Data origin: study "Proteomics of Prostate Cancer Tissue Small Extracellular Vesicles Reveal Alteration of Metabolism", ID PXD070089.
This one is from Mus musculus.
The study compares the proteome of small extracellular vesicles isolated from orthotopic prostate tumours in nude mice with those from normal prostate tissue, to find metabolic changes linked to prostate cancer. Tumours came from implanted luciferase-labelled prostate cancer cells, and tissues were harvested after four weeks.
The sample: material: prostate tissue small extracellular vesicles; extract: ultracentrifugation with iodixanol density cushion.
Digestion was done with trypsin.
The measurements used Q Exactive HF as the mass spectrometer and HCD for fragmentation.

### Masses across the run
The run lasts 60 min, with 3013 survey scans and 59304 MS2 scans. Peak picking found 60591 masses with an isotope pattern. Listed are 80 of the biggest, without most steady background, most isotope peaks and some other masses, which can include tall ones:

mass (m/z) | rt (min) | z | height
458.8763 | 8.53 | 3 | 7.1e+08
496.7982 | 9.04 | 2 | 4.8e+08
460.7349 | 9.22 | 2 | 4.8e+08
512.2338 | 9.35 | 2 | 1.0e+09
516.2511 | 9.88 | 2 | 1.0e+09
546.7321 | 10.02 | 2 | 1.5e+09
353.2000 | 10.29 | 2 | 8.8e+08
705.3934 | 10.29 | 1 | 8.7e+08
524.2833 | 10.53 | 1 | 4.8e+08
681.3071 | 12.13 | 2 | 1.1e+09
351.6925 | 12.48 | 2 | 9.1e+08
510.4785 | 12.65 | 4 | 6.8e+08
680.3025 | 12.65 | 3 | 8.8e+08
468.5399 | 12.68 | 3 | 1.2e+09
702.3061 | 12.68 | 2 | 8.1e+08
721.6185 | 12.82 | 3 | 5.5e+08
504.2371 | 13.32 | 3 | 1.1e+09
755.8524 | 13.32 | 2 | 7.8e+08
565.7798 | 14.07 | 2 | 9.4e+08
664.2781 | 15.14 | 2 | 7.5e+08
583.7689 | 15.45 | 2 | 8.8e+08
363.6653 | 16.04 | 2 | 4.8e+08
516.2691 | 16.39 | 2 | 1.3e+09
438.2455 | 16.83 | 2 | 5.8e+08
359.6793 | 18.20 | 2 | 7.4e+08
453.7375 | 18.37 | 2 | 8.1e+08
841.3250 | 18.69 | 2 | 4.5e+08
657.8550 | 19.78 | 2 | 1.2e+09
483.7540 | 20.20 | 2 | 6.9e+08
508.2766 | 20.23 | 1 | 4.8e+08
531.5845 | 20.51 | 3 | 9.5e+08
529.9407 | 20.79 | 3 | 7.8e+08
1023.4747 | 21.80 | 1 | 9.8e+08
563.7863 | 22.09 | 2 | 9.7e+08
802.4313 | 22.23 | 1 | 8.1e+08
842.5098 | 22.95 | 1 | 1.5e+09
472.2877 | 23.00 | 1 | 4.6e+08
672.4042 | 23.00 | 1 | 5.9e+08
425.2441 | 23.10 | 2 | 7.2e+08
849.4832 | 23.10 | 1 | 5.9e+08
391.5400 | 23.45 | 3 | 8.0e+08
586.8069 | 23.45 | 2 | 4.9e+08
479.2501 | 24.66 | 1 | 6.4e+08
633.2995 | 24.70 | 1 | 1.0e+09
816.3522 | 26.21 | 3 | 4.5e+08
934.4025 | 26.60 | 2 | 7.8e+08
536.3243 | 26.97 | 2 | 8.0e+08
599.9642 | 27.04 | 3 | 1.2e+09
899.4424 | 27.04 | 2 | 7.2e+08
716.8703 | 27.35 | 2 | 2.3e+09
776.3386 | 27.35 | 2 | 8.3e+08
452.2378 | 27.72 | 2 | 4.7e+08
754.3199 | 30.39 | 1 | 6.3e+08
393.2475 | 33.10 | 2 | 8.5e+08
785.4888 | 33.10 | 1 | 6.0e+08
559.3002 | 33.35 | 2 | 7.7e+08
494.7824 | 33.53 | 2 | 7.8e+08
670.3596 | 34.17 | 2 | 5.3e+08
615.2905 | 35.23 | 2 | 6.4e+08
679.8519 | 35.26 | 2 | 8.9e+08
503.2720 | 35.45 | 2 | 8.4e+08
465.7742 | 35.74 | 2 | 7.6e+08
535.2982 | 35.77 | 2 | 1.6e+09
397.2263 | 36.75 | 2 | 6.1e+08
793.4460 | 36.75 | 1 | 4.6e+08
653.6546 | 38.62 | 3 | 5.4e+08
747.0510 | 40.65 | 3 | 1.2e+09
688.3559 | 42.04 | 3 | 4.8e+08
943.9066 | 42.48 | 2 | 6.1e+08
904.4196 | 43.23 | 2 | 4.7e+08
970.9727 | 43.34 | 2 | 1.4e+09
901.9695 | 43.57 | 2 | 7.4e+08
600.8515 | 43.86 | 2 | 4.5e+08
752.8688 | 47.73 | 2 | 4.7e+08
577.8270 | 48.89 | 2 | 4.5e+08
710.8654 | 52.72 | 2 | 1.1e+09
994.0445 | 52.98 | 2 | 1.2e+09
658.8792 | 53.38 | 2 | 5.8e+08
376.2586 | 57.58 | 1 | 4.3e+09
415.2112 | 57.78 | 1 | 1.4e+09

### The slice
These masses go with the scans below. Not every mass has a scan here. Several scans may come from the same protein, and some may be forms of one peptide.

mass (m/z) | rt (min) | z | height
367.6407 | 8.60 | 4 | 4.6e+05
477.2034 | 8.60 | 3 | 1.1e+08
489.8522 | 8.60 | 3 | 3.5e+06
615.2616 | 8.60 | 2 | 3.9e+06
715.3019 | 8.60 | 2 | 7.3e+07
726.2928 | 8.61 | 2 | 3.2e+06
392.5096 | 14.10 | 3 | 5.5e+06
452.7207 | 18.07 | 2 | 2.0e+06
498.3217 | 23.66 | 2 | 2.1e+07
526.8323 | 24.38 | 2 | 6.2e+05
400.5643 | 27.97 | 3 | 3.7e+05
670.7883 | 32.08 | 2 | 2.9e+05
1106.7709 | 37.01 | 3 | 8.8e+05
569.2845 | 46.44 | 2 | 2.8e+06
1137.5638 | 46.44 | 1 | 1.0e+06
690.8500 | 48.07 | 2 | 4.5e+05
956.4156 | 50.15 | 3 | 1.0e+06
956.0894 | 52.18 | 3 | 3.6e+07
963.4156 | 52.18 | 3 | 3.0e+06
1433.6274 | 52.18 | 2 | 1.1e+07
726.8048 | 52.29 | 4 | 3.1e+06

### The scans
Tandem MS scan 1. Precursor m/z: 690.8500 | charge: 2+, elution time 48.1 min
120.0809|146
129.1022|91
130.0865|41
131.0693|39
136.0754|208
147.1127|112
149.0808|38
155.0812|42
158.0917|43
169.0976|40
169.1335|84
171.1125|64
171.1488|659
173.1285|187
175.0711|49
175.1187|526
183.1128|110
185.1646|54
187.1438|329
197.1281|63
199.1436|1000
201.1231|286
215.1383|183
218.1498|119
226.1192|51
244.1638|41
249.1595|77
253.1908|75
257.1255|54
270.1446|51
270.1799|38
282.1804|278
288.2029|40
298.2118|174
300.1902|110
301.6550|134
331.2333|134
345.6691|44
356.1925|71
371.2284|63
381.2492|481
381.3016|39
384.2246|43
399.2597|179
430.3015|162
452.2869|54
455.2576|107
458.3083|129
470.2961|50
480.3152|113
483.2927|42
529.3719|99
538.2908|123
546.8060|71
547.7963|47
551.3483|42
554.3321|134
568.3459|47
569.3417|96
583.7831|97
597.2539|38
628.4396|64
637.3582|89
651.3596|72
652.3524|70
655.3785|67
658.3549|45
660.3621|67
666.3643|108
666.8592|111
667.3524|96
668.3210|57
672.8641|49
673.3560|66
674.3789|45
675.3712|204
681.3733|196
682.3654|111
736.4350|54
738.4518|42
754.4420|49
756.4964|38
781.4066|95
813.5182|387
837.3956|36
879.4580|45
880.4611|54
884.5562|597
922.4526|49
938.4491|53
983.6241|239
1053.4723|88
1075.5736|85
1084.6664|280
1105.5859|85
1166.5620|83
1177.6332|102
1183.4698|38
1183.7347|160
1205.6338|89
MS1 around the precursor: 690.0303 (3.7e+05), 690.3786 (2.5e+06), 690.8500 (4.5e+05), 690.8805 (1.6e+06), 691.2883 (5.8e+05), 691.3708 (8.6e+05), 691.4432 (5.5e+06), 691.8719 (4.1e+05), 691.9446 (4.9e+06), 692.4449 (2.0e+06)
Proposed sequence: TIIDTFHQYSR
Confidence: medium, 80%
From: Protein S100-A9 (S100a9, P31725), if the peptide is right
Fragment ions: 120.0809 -> immonium F, 136.0754 -> immonium Y, 158.0917 -> y1-17, 175.1187 -> y1, 187.1438 -> a2, 197.1281 -> b2-18, 215.1383 -> b2, 345.6691 -> y5^2+, 583.7831 -> y9^2+, 673.3560 -> b6-18, 837.3956 -> y6, 938.4491 -> y7, 1053.4723 -> y8, 1166.5620 -> y9

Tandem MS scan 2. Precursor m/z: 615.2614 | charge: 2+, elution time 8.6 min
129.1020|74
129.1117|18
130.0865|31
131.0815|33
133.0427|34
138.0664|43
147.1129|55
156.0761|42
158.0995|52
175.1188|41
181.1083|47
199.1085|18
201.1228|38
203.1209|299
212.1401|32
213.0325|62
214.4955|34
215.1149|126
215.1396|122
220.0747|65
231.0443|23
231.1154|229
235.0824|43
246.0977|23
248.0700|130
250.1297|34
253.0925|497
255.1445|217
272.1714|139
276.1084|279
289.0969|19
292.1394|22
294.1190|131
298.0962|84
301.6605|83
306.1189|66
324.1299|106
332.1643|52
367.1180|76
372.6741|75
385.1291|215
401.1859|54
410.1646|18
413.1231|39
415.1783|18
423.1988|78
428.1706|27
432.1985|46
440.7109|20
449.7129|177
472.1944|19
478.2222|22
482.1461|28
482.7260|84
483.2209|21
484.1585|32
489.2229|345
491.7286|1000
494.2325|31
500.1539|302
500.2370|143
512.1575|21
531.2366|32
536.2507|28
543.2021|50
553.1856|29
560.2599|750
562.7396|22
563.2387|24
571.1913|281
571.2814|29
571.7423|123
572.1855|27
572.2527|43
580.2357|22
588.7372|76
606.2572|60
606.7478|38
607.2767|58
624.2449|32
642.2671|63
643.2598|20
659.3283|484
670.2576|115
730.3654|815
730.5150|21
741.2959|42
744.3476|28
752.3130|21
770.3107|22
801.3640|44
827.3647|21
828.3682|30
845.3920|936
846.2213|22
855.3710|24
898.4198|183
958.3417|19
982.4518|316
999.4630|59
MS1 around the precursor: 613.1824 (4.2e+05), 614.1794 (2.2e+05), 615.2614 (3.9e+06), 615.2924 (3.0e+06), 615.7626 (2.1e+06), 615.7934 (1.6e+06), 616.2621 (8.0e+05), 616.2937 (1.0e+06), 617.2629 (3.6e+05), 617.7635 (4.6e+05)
Proposed sequence: SC[Carbamidomethyl]HDAVAGC[Carbamidomethyl]PR
Confidence: high, 99%
From: Serine protease inhibitor Kazal-type 1 (Spink1, P09036)
Fragment ions: 129.1117 -> immonium R, 133.0427 -> immonium C(cam), 175.1188 -> y1, 220.0747 -> a2, 248.0700 -> b2, 253.0925 -> int. HD, 255.1445 -> y2-17, 272.1714 -> y2, 289.0969 -> int. AGC[Carbamidomethyl], 298.0962 -> int. C[Carbamidomethyl]H, 324.1299 -> int. HDA, 367.1180 -> b3-18, 385.1291 -> b3, 413.1231 -> int. C[Carbamidomethyl]HD, 415.1783 -> y3-17, 423.1988 -> y8^2+, 432.1985 -> y3, 472.1944 -> y4-17, 482.1461 -> b4-18, 482.7260 -> y9-18^2+, 483.2209 -> y9-17^2+, 484.1585 -> int. C[Carbamidomethyl]HDA, 489.2229 -> y4, 491.7286 -> y9^2+, 500.1539 -> b4, 553.1856 -> b5-18, 560.2599 -> y5, 562.7396 -> y10-18^2+, 563.2387 -> y10-18^2+ 13C, 571.1913 -> b5, 571.7423 -> y10^2+, 606.2572 -> p-18^2+, 606.7478 -> p-17^2+, 642.2671 -> a6, 659.3283 -> y6, 670.2576 -> b6, 730.3654 -> y7, 741.2959 -> b7, 828.3682 -> y8-17, 845.3920 -> y8, 958.3417 -> b9, 982.4518 -> y9

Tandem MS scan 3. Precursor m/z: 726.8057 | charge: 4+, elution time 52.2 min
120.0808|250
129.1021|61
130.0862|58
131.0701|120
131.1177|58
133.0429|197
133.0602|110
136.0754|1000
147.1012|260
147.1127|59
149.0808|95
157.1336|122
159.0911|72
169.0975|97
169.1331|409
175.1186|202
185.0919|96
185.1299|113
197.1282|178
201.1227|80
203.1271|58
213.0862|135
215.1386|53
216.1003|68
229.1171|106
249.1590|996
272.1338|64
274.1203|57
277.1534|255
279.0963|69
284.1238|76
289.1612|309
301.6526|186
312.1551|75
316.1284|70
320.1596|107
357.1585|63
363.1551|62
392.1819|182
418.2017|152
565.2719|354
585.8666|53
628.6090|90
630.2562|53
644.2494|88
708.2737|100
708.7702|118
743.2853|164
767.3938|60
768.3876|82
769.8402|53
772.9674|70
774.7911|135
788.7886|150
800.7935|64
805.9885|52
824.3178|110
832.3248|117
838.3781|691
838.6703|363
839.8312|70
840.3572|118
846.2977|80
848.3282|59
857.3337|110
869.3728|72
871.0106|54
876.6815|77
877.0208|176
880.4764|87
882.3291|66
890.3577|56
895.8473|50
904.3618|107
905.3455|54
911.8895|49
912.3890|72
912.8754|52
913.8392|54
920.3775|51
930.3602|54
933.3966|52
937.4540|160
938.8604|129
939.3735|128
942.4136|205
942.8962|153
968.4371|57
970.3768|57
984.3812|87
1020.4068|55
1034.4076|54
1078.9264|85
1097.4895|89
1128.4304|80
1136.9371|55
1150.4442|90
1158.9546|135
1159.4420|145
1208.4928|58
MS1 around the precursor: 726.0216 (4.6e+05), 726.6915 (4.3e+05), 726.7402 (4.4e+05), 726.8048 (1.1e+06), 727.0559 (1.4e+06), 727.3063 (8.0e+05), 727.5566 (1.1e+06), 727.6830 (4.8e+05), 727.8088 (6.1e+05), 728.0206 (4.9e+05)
Proposed sequence: IYDPVC[Carbamidomethyl]GTDGITYANEC[Carbamidomethyl]VLC[Carbamidomethyl]FENR with a calcium ion in place of two protons (+37.947 Da) (unlocalised)
Confidence: fairly high, 90%
From: Serine protease inhibitor Kazal-type 1 (Spink1, P09036)
Fragment ions: 120.0808 -> immonium F, 133.0429 -> immonium C(cam), 136.0754 -> immonium Y, 175.1186 -> y1, 249.1590 -> a2, 272.1338 -> y2-17, 277.1534 -> b2, 289.1612 -> y2, 312.1551 -> int. DPV, 357.1585 -> int. PVC[Carbamidomethyl], 363.1551 -> y5^2+, 392.1819 -> b3, 418.2017 -> y3, 565.2719 -> y4, 708.2737 -> y5-17, 838.3781 -> y6, 937.4540 -> y7, 1078.9264 -> y18^2+, 1097.4895 -> y8, 1150.4442 -> y19-17^2+, 1158.9546 -> y19^2+, 1208.4928 -> y20^2+

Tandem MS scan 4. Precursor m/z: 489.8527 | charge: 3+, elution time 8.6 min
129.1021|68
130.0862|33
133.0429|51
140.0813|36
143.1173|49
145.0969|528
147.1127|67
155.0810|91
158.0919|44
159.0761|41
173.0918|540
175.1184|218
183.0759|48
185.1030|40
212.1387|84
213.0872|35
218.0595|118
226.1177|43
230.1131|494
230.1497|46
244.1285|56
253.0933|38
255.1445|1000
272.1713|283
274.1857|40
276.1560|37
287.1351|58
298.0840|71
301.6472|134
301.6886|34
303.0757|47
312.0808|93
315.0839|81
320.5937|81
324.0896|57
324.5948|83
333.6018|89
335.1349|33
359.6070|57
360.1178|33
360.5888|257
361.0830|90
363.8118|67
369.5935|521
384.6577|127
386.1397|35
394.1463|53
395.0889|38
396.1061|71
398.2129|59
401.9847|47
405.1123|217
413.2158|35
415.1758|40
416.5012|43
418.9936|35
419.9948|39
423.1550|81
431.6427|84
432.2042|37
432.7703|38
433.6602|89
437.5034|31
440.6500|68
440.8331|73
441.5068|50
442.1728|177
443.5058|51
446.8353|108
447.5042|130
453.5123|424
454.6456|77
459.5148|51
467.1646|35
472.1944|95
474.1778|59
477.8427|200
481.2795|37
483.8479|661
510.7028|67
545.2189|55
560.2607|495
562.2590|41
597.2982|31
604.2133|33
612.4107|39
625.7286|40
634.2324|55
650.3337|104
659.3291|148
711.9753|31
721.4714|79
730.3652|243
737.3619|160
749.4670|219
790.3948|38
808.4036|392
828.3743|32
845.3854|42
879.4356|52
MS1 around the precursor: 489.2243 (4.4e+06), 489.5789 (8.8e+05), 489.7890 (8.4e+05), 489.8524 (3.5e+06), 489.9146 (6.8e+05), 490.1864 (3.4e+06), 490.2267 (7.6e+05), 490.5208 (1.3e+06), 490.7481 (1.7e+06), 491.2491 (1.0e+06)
Against scan 2, this peptide measures about 238.03 Da heavier. The two peak together, so the shorter may have broken off the longer in the ion source. Recurring here: scan 2's y1, y2, y3, y5, y6 and y7.
Proposed sequence: EASC[Carbamidomethyl]HDAVAGC[Carbamidomethyl]PR with a calcium ion in place of two protons (+37.947 Da) (unlocalised)
Confidence: fairly high, 90%
From: Serine protease inhibitor Kazal-type 1 (Spink1, P09036)
Fragment ions: 133.0429 -> immonium C(cam), 158.0919 -> y1-17, 159.0761 -> int. AS, 173.0918 -> a2, 175.1184 -> y1, 183.0759 -> b2-18, 218.0595 -> int. GC[Carbamidomethyl], 255.1445 -> y2-17, 272.1713 -> y2, 360.5888 -> b6-18^2+, 369.5935 -> b6^2+, 394.1463 -> y10^3+, 396.1061 -> b7-18^2+, 405.1123 -> b7^2+, 415.1758 -> y3-17, 423.1550 -> y11^3+, 432.2042 -> y3, 433.6602 -> y8-17^2+, 442.1728 -> y8^2+, 446.8353 -> y12^3+, 454.6456 -> b8^2+, 472.1944 -> y4-17, 483.8479 -> p-18^3+, 510.7028 -> y9^2+, 560.2607 -> y5, 634.2324 -> y11^2+, 659.3291 -> y6, 730.3652 -> y7

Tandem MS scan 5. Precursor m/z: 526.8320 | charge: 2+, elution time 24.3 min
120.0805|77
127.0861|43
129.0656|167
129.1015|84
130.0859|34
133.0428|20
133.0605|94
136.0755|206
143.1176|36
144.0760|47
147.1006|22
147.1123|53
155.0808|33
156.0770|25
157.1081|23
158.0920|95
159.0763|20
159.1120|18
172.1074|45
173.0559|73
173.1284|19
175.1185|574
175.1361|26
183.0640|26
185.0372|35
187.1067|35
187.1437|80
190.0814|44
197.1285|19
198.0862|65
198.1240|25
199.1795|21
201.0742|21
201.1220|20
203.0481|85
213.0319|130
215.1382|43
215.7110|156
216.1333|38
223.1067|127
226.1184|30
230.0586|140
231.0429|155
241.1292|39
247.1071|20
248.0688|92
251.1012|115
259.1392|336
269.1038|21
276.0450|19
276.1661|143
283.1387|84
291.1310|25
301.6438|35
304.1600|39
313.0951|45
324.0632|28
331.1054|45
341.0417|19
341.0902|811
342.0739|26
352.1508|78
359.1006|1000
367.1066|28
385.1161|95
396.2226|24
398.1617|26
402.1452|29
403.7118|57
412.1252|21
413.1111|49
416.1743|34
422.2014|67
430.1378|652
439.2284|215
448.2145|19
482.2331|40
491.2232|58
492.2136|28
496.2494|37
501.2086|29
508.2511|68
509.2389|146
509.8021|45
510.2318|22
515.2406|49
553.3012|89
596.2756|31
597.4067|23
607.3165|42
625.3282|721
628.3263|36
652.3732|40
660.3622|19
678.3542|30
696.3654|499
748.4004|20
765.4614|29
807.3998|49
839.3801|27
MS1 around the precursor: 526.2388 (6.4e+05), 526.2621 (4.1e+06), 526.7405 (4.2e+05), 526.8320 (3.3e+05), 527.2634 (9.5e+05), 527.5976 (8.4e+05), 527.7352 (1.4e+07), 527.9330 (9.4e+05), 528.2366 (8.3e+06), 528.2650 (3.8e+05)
Proposed sequence: RIE[Carbamidomethyl]PVLIR
Confidence: low, 40%
From: Serine protease inhibitor Kazal-type 1 (Spink1, P09036), if the peptide is right
Fragment ions: 157.1081 -> y1-18, 158.0920 -> y1-17, 175.1185 -> y1, 439.2284 -> b3-17, 553.3012 -> b4, 597.4067 -> y5, 652.3732 -> b5, 765.4614 -> b6

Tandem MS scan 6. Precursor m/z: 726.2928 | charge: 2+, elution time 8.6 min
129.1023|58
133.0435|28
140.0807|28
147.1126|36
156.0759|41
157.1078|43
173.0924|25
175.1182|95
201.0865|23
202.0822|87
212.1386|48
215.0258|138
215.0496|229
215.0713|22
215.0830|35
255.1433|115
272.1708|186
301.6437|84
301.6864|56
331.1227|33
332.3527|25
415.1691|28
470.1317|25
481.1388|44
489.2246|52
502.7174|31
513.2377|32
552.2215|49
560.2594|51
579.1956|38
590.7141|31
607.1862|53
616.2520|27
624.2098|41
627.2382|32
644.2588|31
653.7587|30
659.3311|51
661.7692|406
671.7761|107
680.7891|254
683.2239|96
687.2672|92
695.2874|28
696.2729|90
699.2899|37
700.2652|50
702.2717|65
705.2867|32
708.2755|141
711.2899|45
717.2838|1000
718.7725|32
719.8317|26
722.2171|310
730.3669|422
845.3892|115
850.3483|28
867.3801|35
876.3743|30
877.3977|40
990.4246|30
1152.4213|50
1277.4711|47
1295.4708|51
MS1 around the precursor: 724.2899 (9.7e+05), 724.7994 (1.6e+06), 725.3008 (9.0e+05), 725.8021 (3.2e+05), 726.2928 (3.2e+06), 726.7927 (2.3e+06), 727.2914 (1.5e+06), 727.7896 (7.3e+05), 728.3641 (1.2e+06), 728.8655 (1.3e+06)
Proposed sequence: no peptide assigned

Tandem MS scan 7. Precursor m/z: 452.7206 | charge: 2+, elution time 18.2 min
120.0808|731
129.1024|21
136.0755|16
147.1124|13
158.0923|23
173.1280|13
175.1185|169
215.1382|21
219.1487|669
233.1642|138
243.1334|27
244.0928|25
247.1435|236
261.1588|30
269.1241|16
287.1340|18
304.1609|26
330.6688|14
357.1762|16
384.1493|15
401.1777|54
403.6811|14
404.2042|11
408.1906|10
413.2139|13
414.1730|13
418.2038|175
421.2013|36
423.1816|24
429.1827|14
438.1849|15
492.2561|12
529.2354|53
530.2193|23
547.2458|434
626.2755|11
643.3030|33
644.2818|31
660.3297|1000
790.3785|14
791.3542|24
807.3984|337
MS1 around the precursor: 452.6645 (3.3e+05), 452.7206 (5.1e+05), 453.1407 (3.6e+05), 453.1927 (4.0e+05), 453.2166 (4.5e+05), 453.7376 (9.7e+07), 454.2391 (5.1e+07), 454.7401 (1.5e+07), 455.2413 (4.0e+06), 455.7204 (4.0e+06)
Proposed sequence: IFAC[Carbamidomethyl]HEK
Confidence: low, 45%
Could also be: ERAGGEER via the M+1 peak [very low, 20%]
The fragments do not clearly separate these candidates.
From: Protein S100-A9 (S100a9, P31725), if the peptide is right
Fragment ions for the first candidate: 120.0808 -> immonium F, 129.1024 -> y1-18, 147.1124 -> y1, 233.1642 -> a2, 261.1588 -> b2, 413.2139 -> y3, 626.2755 -> y5-18, 644.2818 -> y5, 791.3542 -> y6

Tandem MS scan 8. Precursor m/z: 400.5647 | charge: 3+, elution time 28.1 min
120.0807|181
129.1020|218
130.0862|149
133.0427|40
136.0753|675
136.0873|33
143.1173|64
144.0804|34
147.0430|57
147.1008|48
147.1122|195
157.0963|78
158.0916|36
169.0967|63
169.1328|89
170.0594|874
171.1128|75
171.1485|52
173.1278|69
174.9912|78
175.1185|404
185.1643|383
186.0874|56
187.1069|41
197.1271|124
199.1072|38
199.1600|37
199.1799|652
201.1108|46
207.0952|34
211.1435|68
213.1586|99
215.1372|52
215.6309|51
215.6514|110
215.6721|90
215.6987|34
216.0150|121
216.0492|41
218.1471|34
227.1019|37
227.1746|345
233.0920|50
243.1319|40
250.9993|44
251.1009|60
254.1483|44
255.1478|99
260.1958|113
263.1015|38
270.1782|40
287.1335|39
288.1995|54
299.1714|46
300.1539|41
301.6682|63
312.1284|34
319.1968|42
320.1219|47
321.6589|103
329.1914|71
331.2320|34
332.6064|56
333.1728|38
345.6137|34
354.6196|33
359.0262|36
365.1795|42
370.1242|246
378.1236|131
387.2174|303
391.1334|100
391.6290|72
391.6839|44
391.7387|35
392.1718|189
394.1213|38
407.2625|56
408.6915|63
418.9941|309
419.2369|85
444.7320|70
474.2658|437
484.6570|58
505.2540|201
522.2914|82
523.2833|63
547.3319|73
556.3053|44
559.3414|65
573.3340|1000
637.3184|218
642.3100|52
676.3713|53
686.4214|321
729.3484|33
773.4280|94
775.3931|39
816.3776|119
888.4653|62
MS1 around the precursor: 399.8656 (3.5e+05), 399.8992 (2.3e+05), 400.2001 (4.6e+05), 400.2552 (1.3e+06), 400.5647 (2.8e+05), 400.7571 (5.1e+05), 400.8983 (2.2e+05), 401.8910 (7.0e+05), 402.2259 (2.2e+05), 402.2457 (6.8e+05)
Proposed sequence: LVVDPEKPFR
Confidence: fairly high, 95%
From: EH domain-containing protein 2 (Ehd2, Q8BH64)
Fragment ions: 120.0807 -> immonium F, 158.0916 -> y1-17, 175.1185 -> y1, 185.1643 -> a2, 213.1586 -> b2, 387.2174 -> y6^2+, 419.2369 -> y3, 444.7320 -> y7^2+, 547.3319 -> y4, 676.3713 -> y5, 773.4280 -> y6, 888.4653 -> y7

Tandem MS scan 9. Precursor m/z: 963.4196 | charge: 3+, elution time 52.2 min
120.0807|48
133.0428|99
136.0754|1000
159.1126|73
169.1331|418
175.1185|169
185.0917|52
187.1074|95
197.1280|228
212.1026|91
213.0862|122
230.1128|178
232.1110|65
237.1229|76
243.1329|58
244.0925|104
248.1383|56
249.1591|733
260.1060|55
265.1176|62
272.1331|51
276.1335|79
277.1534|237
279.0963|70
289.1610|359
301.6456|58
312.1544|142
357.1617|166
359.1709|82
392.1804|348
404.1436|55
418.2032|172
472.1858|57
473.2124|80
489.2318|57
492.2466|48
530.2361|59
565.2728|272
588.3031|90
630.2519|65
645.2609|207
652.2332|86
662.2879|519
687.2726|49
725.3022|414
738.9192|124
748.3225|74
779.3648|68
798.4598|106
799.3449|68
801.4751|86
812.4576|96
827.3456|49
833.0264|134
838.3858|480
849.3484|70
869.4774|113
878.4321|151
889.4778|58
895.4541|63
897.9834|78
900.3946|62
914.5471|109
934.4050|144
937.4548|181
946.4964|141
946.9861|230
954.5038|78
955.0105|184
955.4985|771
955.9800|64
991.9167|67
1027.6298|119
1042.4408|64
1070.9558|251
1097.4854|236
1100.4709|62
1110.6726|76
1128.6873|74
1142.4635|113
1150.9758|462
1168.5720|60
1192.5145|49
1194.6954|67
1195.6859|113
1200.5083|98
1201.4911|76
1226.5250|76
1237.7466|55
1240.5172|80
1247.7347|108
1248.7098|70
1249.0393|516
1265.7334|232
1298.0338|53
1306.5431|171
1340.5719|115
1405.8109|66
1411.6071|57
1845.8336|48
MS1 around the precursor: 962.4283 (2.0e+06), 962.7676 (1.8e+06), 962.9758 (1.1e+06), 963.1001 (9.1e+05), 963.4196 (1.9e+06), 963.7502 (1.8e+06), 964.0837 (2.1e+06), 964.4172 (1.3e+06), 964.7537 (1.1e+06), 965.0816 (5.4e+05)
Relative to scan 3, the neutral mass is about 15.96 Da lighter. Shared peaks include that scan's b3, y1, y2, y3, y4, y6, y7 and y8. Moved by the same mass, divided by the ion's charge: that scan's y18^2+ to 1070.9558, y19^2+ to 1150.9758, y20^2+ to 1200.5083.
Proposed sequence: IYDPVC[Carbamidomethyl]GTDGITYANEC[Carbamidomethyl]VLC[Carbamidomethyl]FENR + a sodium ion in place of a proton (+21.982 Da) (site open)
Confidence: fairly high, 90%
From: Serine protease inhibitor Kazal-type 1 (Spink1, P09036)
Fragment ions: 120.0807 -> immonium F, 133.0428 -> immonium C(cam), 136.0754 -> immonium Y, 169.1331 -> int. PV-28, 175.1185 -> y1, 185.0917 -> int. DP-28, 197.1280 -> int. PV, 213.0862 -> int. DP, 232.1110 -> int. VC[Carbamidomethyl]-28, 237.1229 -> int. TY-28, 244.0925 -> int. NE, 249.1591 -> a2, 260.1060 -> int. VC[Carbamidomethyl], 265.1176 -> int. TY, 272.1331 -> y2-17, 277.1534 -> b2, 279.0963 -> int. YD, 289.1610 -> y2, 312.1544 -> int. DPV, 392.1804 -> b3, 418.2032 -> y3, 472.1858 -> int. DPVC[Carbamidomethyl], 489.2318 -> b4, 565.2728 -> y4, 588.3031 -> b5, 652.2332 -> int. PVC[Carbamidomethyl]GTD[Cation:Na], 725.3022 -> y5, 833.0264 -> y21^3+, 838.3858 -> y6, 937.4548 -> y7, 991.9167 -> y16^2+, 1042.4408 -> y17^2+, 1070.9558 -> y18^2+, 1097.4854 -> y8, 1142.4635 -> y19-17^2+, 1150.9758 -> y19^2+, 1200.5083 -> y20^2+, 1226.5250 -> y9, 1240.5172 -> y21-17^2+, 1249.0393 -> y21^2+, 1298.0338 -> y22-17^2+, 1306.5431 -> y22^2+, 1340.5719 -> y10, 1411.6071 -> y11, 1845.8336 -> y15

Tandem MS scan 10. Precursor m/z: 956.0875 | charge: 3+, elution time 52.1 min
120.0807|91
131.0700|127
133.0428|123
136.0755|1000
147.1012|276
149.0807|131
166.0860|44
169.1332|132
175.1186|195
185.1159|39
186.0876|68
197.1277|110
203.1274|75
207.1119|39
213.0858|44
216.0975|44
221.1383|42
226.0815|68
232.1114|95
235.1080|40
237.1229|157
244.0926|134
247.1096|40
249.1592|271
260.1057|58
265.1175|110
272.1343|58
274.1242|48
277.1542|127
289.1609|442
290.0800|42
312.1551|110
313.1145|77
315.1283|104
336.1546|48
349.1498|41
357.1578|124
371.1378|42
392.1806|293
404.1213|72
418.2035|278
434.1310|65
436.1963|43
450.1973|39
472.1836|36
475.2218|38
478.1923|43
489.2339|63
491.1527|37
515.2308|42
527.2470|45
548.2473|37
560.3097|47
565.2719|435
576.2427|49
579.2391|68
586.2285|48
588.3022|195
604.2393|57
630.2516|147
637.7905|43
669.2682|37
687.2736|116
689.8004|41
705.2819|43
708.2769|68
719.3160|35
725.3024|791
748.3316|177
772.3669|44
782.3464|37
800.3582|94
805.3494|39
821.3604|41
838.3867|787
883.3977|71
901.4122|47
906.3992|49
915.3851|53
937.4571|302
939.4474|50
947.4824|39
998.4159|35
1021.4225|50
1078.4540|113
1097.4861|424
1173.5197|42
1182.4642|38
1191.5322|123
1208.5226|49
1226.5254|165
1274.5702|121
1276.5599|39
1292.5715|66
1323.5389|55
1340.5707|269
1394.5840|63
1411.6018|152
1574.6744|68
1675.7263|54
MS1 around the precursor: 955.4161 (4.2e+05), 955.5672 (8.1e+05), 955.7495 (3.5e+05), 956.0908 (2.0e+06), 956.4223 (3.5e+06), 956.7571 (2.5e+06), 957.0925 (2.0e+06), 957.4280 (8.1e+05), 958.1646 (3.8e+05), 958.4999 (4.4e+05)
Relative to scan 9, the neutral mass is about 22.00 Da lighter. Recurring here: that scan's y4, y5, y6, y7, y8, y9, y10 and y11.
Proposed sequence: IYDPVC[Carbamidomethyl]GTDGITYANEC[Carbamidomethyl]VLC[Carbamidomethyl]FENR
Confidence: high, 99%
From: Serine protease inhibitor Kazal-type 1 (Spink1, P09036)
Fragment ions: 120.0807 -> immonium F, 133.0428 -> immonium C(cam), 136.0755 -> immonium Y, 169.1332 -> int. PV-28, 175.1186 -> y1, 186.0876 -> int. AN, 197.1277 -> int. PV, 207.1119 -> int. YA-28, 213.0858 -> int. DP, 216.0975 -> int. NE-28, 226.0815 -> int. NE-18, 232.1114 -> int. VC[Carbamidomethyl]-28, 235.1080 -> int. YA, 237.1229 -> int. TY-28, 244.0926 -> int. NE, 247.1096 -> int. TY-18, 249.1592 -> a2, 260.1057 -> int. VC[Carbamidomethyl], 265.1175 -> int. TY, 272.1343 -> y2-17, 277.1542 -> b2, 289.1609 -> y2, 290.0800 -> int. EC[Carbamidomethyl], 312.1551 -> int. DPV, 315.1283 -> int. ANE, 336.1546 -> int. TYA, 349.1498 -> int. YAN, 357.1578 -> int. PVC[Carbamidomethyl], 392.1806 -> b3, 404.1213 -> int. NEC[Carbamidomethyl], 418.2035 -> y3, 434.1310 -> int. C[Carbamidomethyl]GTD, 450.1973 -> int. TYAN, 472.1836 -> int. DPVC[Carbamidomethyl], 478.1923 -> int. YANE, 489.2339 -> b4, 515.2308 -> int. PVC[Carbamidomethyl]GT, 548.2473 -> y4-17, 560.3097 -> a5, 565.2719 -> y4, 588.3022 -> b5, 630.2516 -> int. PVC[Carbamidomethyl]GTD, 708.2769 -> y5-17, 725.3024 -> y5, 748.3316 -> b6, 805.3494 -> b7, 821.3604 -> y6-17, 838.3867 -> y6, 906.3992 -> b8, 937.4571 -> y7, 1021.4225 -> b9, 1078.4540 -> b10, 1097.4861 -> y8, 1173.5197 -> b11-18, 1191.5322 -> b11, 1208.5226 -> y9-18, 1226.5254 -> y9, 1274.5702 -> b12-18, 1292.5715 -> b12, 1323.5389 -> y10-17, 1340.5707 -> y10, 1394.5840 -> y11-17, 1411.6018 -> y11, 1574.6744 -> y12, 1675.7263 -> y13

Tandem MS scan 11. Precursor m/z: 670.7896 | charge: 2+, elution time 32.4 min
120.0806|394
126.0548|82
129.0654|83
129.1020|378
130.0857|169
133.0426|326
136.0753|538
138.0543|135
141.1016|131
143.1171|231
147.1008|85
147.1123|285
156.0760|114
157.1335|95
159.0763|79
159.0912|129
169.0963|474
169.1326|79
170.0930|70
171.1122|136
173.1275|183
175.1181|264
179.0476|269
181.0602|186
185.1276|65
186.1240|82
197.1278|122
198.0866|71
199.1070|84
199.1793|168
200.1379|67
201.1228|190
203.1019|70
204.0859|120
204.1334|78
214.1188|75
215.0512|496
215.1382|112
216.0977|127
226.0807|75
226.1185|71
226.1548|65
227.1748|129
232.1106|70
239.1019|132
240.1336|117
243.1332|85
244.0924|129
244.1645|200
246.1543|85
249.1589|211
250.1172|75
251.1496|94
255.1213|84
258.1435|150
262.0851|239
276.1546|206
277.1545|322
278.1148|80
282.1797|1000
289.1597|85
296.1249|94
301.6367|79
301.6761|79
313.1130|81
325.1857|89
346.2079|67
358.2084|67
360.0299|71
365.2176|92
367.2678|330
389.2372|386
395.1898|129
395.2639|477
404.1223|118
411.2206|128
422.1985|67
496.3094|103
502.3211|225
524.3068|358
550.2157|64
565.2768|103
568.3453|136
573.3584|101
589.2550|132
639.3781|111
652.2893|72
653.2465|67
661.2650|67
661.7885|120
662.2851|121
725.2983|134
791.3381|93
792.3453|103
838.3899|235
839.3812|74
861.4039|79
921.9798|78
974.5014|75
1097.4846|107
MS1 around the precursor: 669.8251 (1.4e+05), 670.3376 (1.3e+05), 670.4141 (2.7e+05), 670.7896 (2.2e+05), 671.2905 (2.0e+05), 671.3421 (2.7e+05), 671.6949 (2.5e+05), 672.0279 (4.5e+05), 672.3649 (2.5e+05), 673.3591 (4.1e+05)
Compared with scan 10, this peptide measures about 1525.68 Da lighter. Recurring here: that scan's y1, y2, y4, y5, y6 and y8.
Proposed sequence: NEC[Carbamidomethyl]VLC[Carbamidomethyl]FENR
Confidence: fairly high, 85%
From: Serine protease inhibitor Kazal-type 1 (Spink1, P09036)
Fragment ions: 120.0806 -> immonium F, 133.0426 -> immonium C(cam), 175.1181 -> y1, 216.0977 -> a2, 226.0807 -> b2-18, 244.0924 -> b2, 289.1597 -> y2, 404.1223 -> b3, 565.2768 -> y4, 661.7885 -> p-18^2+, 662.2851 -> p-17^2+, 725.2983 -> y5, 838.3899 -> y6, 1097.4846 -> y8

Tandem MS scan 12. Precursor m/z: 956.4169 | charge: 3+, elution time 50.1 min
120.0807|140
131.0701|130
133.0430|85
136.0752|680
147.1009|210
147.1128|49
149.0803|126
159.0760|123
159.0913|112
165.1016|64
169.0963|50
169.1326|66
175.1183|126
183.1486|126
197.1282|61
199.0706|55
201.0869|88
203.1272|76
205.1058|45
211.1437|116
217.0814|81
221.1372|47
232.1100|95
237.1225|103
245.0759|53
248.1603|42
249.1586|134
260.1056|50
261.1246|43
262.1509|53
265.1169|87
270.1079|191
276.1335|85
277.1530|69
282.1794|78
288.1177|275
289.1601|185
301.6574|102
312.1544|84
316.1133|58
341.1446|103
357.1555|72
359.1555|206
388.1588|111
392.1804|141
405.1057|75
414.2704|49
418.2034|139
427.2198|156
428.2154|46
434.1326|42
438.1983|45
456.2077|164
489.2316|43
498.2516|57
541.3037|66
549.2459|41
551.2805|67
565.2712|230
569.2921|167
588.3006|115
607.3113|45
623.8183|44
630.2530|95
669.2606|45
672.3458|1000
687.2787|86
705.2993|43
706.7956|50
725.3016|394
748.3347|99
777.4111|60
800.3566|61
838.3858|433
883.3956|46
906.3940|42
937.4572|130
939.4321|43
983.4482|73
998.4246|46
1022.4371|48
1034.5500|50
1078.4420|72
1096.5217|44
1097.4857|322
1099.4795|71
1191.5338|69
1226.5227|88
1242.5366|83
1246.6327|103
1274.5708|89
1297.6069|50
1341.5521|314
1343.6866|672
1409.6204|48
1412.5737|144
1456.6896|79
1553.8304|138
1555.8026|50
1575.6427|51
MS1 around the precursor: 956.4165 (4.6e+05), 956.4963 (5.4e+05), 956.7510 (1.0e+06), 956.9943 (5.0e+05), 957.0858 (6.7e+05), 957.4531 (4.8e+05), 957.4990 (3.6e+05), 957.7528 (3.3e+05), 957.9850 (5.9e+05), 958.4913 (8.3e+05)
Relative to scan 10, this peptide measures about 0.99 Da heavier. Shared peaks include that scan's y2, y3, y4, y5, y6, y7, y8 and y9. Moved by the same mass: scan 10's y10 to 1341.5521, y11 to 1412.5737, y12 to 1575.6427.
Proposed sequence: IYDPVC[Carbamidomethyl]GTDGITYAN[Deamidated]EC[Carbamidomethyl]VLC[Carbamidomethyl]FENR
Confidence: high, 99%
From: Serine protease inhibitor Kazal-type 1 (Spink1, P09036)
Fragment ions: 120.0807 -> immonium F, 133.0430 -> immonium C(cam), 136.0752 -> immonium Y, 175.1183 -> y1, 249.1586 -> a2, 277.1530 -> b2, 289.1601 -> y2, 312.1544 -> int. DPV, 316.1133 -> int. AN[Deamidated]E, 357.1555 -> int. PVC[Carbamidomethyl], 392.1804 -> b3, 405.1057 -> int. N[Deamidated]EC[Carbamidomethyl], 418.2034 -> y3, 434.1326 -> int. C[Carbamidomethyl]GTD, 489.2316 -> b4, 549.2459 -> y8^2+, 565.2712 -> y4, 588.3006 -> b5, 630.2530 -> int. PVC[Carbamidomethyl]GTD, 706.7956 -> y11^2+, 725.3016 -> y5, 748.3347 -> b6, 838.3858 -> y6, 906.3940 -> b8, 937.4572 -> y7, 1078.4420 -> b10, 1097.4857 -> y8, 1191.5338 -> b11, 1226.5227 -> y9, 1274.5708 -> b12-18, 1341.5521 -> y10, 1412.5737 -> y11, 1575.6427 -> y12

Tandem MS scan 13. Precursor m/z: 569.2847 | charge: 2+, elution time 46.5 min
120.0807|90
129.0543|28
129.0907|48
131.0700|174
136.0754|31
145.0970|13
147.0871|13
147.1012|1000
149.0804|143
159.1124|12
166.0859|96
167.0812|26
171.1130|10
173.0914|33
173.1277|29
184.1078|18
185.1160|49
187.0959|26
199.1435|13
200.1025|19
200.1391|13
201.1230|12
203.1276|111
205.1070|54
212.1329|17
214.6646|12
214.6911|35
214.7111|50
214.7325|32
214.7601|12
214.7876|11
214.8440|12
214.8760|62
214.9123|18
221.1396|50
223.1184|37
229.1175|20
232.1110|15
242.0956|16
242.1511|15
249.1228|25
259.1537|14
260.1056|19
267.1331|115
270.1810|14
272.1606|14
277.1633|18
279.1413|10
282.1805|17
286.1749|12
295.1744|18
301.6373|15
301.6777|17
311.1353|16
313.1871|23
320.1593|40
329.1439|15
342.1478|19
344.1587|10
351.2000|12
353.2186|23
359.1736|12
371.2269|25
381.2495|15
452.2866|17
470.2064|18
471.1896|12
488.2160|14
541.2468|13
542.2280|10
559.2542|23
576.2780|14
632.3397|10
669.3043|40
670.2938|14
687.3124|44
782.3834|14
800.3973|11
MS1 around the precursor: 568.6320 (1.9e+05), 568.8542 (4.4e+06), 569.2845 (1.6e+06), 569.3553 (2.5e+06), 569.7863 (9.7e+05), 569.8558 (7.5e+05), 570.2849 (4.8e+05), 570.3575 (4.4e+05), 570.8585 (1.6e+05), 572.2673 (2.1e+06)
Proposed sequence: QMVEAQLATF
Confidence: high, 99%
From: Protein S100-A9 (S100a9, P31725)
Fragment ions: 120.0807 -> immonium F, 166.0859 -> y1, 232.1110 -> a2, 242.0956 -> b2-18, 249.1228 -> y2-18, 260.1056 -> b2, 267.1331 -> y2, 286.1749 -> int. LAT, 311.1353 -> int. EAQ-18, 313.1871 -> int. AQL, 320.1593 -> y3-18, 329.1439 -> int. EAQ, 342.1478 -> b3-17, 359.1736 -> b3, 470.2064 -> b4-18, 471.1896 -> b4-17, 488.2160 -> b4, 541.2468 -> b5-18, 542.2280 -> b5-17, 559.2542 -> b5, 632.3397 -> y6-18, 669.3043 -> b6-18, 687.3124 -> b6, 782.3834 -> b7-18, 800.3973 -> b7

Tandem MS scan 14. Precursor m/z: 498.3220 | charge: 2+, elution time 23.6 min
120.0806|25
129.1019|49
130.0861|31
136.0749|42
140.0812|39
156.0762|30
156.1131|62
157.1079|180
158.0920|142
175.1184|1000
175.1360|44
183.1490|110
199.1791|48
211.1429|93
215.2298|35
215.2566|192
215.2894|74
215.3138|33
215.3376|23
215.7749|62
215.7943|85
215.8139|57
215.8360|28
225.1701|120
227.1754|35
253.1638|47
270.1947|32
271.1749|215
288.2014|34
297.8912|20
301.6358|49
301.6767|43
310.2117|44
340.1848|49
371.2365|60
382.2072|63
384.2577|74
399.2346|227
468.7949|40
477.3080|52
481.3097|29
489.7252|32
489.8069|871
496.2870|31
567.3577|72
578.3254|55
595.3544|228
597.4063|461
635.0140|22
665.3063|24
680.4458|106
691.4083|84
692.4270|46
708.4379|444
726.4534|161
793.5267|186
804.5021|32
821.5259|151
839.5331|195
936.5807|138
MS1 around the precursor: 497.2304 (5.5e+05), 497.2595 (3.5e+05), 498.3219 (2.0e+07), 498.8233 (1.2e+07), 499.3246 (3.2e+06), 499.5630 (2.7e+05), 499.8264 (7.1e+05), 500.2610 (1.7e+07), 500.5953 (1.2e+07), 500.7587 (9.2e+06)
Proposed sequence: RIEPVLIR
Confidence: high, 99%
From: Serine protease inhibitor Kazal-type 1 (Spink1, P09036)
Fragment ions: 157.1079 -> y1-18, 158.0920 -> y1-17, 175.1184 -> y1, 199.1791 -> int. LI-28, 227.1754 -> int. LI, 253.1638 -> b2-17, 270.1947 -> b2, 271.1749 -> y2-17, 288.2014 -> y2, 310.2117 -> int. PVL, 340.1848 -> int. IEP, 371.2365 -> a3, 382.2072 -> b3-17, 384.2577 -> y3-17, 399.2346 -> b3, 489.8069 -> p-17^2+, 496.2870 -> b4, 567.3577 -> a5, 578.3254 -> b5-17, 595.3544 -> b5, 597.4063 -> y5, 680.4458 -> a6, 691.4083 -> b6-17, 708.4379 -> b6, 726.4534 -> y6, 793.5267 -> a7, 804.5021 -> b7-17, 821.5259 -> b7, 839.5331 -> y7

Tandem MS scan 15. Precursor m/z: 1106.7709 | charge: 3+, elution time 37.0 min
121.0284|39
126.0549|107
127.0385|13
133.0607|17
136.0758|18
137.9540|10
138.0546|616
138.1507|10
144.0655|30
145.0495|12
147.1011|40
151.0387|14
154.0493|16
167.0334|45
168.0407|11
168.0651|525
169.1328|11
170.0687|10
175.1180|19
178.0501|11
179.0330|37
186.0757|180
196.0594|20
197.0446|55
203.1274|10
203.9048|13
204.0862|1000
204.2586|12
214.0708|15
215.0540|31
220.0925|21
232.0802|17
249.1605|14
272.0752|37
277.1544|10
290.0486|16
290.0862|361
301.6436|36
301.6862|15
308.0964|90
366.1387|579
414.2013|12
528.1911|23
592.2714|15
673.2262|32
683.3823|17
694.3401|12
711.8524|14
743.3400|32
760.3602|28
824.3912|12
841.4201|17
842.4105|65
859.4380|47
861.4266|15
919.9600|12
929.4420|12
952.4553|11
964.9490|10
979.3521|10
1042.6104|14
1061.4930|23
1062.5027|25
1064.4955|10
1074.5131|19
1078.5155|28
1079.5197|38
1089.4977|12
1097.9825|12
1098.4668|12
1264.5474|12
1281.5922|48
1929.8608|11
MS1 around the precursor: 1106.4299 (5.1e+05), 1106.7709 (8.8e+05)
Proposed sequence: not identified

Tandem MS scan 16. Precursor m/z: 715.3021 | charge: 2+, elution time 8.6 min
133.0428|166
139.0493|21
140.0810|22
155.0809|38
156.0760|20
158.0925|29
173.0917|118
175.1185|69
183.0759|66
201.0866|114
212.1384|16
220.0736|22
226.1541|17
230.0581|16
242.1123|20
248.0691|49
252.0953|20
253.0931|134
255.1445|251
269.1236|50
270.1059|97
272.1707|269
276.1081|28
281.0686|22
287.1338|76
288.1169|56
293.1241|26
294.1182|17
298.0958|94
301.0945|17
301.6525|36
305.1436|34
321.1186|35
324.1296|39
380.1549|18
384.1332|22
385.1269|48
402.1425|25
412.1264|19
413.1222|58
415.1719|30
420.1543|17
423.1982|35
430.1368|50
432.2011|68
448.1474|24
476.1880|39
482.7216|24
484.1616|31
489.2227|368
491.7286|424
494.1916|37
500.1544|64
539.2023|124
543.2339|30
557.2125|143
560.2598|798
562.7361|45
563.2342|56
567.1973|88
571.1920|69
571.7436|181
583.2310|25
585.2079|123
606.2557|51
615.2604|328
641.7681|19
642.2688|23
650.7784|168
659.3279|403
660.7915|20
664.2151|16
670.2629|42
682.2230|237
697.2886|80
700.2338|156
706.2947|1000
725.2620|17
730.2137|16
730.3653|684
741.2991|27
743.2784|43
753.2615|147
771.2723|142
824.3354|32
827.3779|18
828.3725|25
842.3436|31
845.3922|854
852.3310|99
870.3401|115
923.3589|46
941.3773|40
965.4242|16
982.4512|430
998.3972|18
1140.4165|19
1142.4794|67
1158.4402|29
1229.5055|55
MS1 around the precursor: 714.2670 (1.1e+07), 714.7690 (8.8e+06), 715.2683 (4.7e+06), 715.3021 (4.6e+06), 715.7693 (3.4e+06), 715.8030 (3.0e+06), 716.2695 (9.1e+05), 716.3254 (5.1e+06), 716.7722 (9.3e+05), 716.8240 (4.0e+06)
Relative to scan 4, the neutral mass is about 37.95 Da lighter. The peaks in common include scan 4's y1, y2, y3, y5, y6 and y7. Shifted by that mass, divided by the ion's charge: that scan's y8^2+ to 423.1982, y9^2+ to 491.7286, y11^2+ to 615.2604.
Proposed sequence: EASC[Carbamidomethyl]HDAVAGC[Carbamidomethyl]PR
Confidence: high, 99%
From: Serine protease inhibitor Kazal-type 1 (Spink1, P09036)
Fragment ions: 133.0428 -> immonium C(cam), 158.0925 -> y1-17, 173.0917 -> a2, 175.1185 -> y1, 183.0759 -> b2-18, 201.0866 -> b2, 220.0736 -> int. SC[Carbamidomethyl]-28, 230.0581 -> int. SC[Carbamidomethyl]-18, 248.0691 -> int. SC[Carbamidomethyl], 253.0931 -> int. HD, 255.1445 -> y2-17, 270.1059 -> b3-18, 272.1707 -> y2, 288.1169 -> b3, 298.0958 -> int. C[Carbamidomethyl]H, 324.1296 -> int. HDA, 385.1269 -> int. SC[Carbamidomethyl]H, 413.1222 -> int. C[Carbamidomethyl]HD, 415.1719 -> y3-17, 420.1543 -> a4, 423.1982 -> y8^2+, 430.1368 -> b4-18, 432.2011 -> y3, 448.1474 -> b4, 482.7216 -> y9-18^2+, 484.1616 -> int. C[Carbamidomethyl]HDA, 489.2227 -> y4, 491.7286 -> y9^2+, 500.1544 -> int. SC[Carbamidomethyl]HD, 543.2339 -> y5-17, 557.2125 -> a5, 560.2598 -> y5, 562.7361 -> y10-18^2+, 563.2342 -> y10-17^2+, 567.1973 -> b5-18, 571.7436 -> y10^2+, 585.2079 -> b5, 606.2557 -> y11-18^2+, 615.2604 -> y11^2+, 641.7681 -> y12-18^2+, 642.2688 -> y12-17^2+, 650.7784 -> y12^2+, 659.3279 -> y6, 682.2230 -> b6-18, 700.2338 -> b6, 706.2947 -> p-18^2+, 730.3653 -> y7, 743.2784 -> a7, 753.2615 -> b7-18, 771.2723 -> b7, 827.3779 -> y8-18, 828.3725 -> y8-17, 842.3436 -> a8, 845.3922 -> y8, 852.3310 -> b8-18, 870.3401 -> b8, 923.3589 -> b9-18, 941.3773 -> b9, 965.4242 -> y9-17, 982.4512 -> y9, 998.3972 -> b10, 1140.4165 -> b11-18, 1142.4794 -> y10, 1229.5055 -> y11

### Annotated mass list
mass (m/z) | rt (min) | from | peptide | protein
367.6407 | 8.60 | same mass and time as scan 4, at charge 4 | EASC[Carbamidomethyl]HDAVAGC[Carbamidomethyl]PR with a calcium ion in place of two protons (+37.947 Da); the site is not settled | Spink1
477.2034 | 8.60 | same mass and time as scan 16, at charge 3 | EASC[Carbamidomethyl]HDAVAGC[Carbamidomethyl]PR | Spink1
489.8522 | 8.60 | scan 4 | EASC[Carbamidomethyl]HDAVAGC[Carbamidomethyl]PR, carrying a calcium ion in place of two protons (+37.947 Da) at an undetermined site | Spink1
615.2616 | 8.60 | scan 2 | SC[Carbamidomethyl]HDAVAGC[Carbamidomethyl]PR | Spink1
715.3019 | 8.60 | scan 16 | EASC[Carbamidomethyl]HDAVAGC[Carbamidomethyl]PR | Spink1
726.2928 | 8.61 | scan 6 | no label | -
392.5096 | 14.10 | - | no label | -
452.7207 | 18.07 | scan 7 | IFAC[Carbamidomethyl]HEK (only a guess) | S100a9, if the peptide is right
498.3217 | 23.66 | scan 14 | RIEPVLIR | Spink1
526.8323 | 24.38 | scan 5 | RIE[Carbamidomethyl]PVLIR (only a guess) | Spink1, if the peptide is right
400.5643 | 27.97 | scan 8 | LVVDPEKPFR | Ehd2
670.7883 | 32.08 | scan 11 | NEC[Carbamidomethyl]VLC[Carbamidomethyl]FENR | Spink1
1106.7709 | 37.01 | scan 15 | no label | -
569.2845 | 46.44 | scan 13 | QMVEAQLATF | S100a9
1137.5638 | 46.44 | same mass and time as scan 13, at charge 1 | QMVEAQLATF | S100a9
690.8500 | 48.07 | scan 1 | TIIDTFHQYSR (uncertain) | S100a9, if the peptide is right
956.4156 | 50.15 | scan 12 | IYDPVC[Carbamidomethyl]GTDGITYAN[Deamidated]EC[Carbamidomethyl]VLC[Carbamidomethyl]FENR | Spink1
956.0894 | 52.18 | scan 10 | IYDPVC[Carbamidomethyl]GTDGITYANEC[Carbamidomethyl]VLC[Carbamidomethyl]FENR | Spink1
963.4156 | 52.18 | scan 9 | IYDPVC[Carbamidomethyl]GTDGITYANEC[Carbamidomethyl]VLC[Carbamidomethyl]FENR plus a sodium ion in place of a proton (+21.982 Da), site not determined | Spink1
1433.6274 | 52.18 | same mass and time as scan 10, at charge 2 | IYDPVC[Carbamidomethyl]GTDGITYANEC[Carbamidomethyl]VLC[Carbamidomethyl]FENR | Spink1
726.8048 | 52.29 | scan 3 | IYDPVC[Carbamidomethyl]GTDGITYANEC[Carbamidomethyl]VLC[Carbamidomethyl]FENR with a calcium ion in place of two protons (+37.947 Da) (unlocalised) | Spink1

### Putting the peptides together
- Scans 2, 3, 4, 9, 10, 11, 12, 14 and 16: 5 peptides of Serine protease inhibitor Kazal-type 1 (Spink1, P09036). These scans cover residues 30-66 and 68-75 of its 80 residues. Scan 5 may belong here too.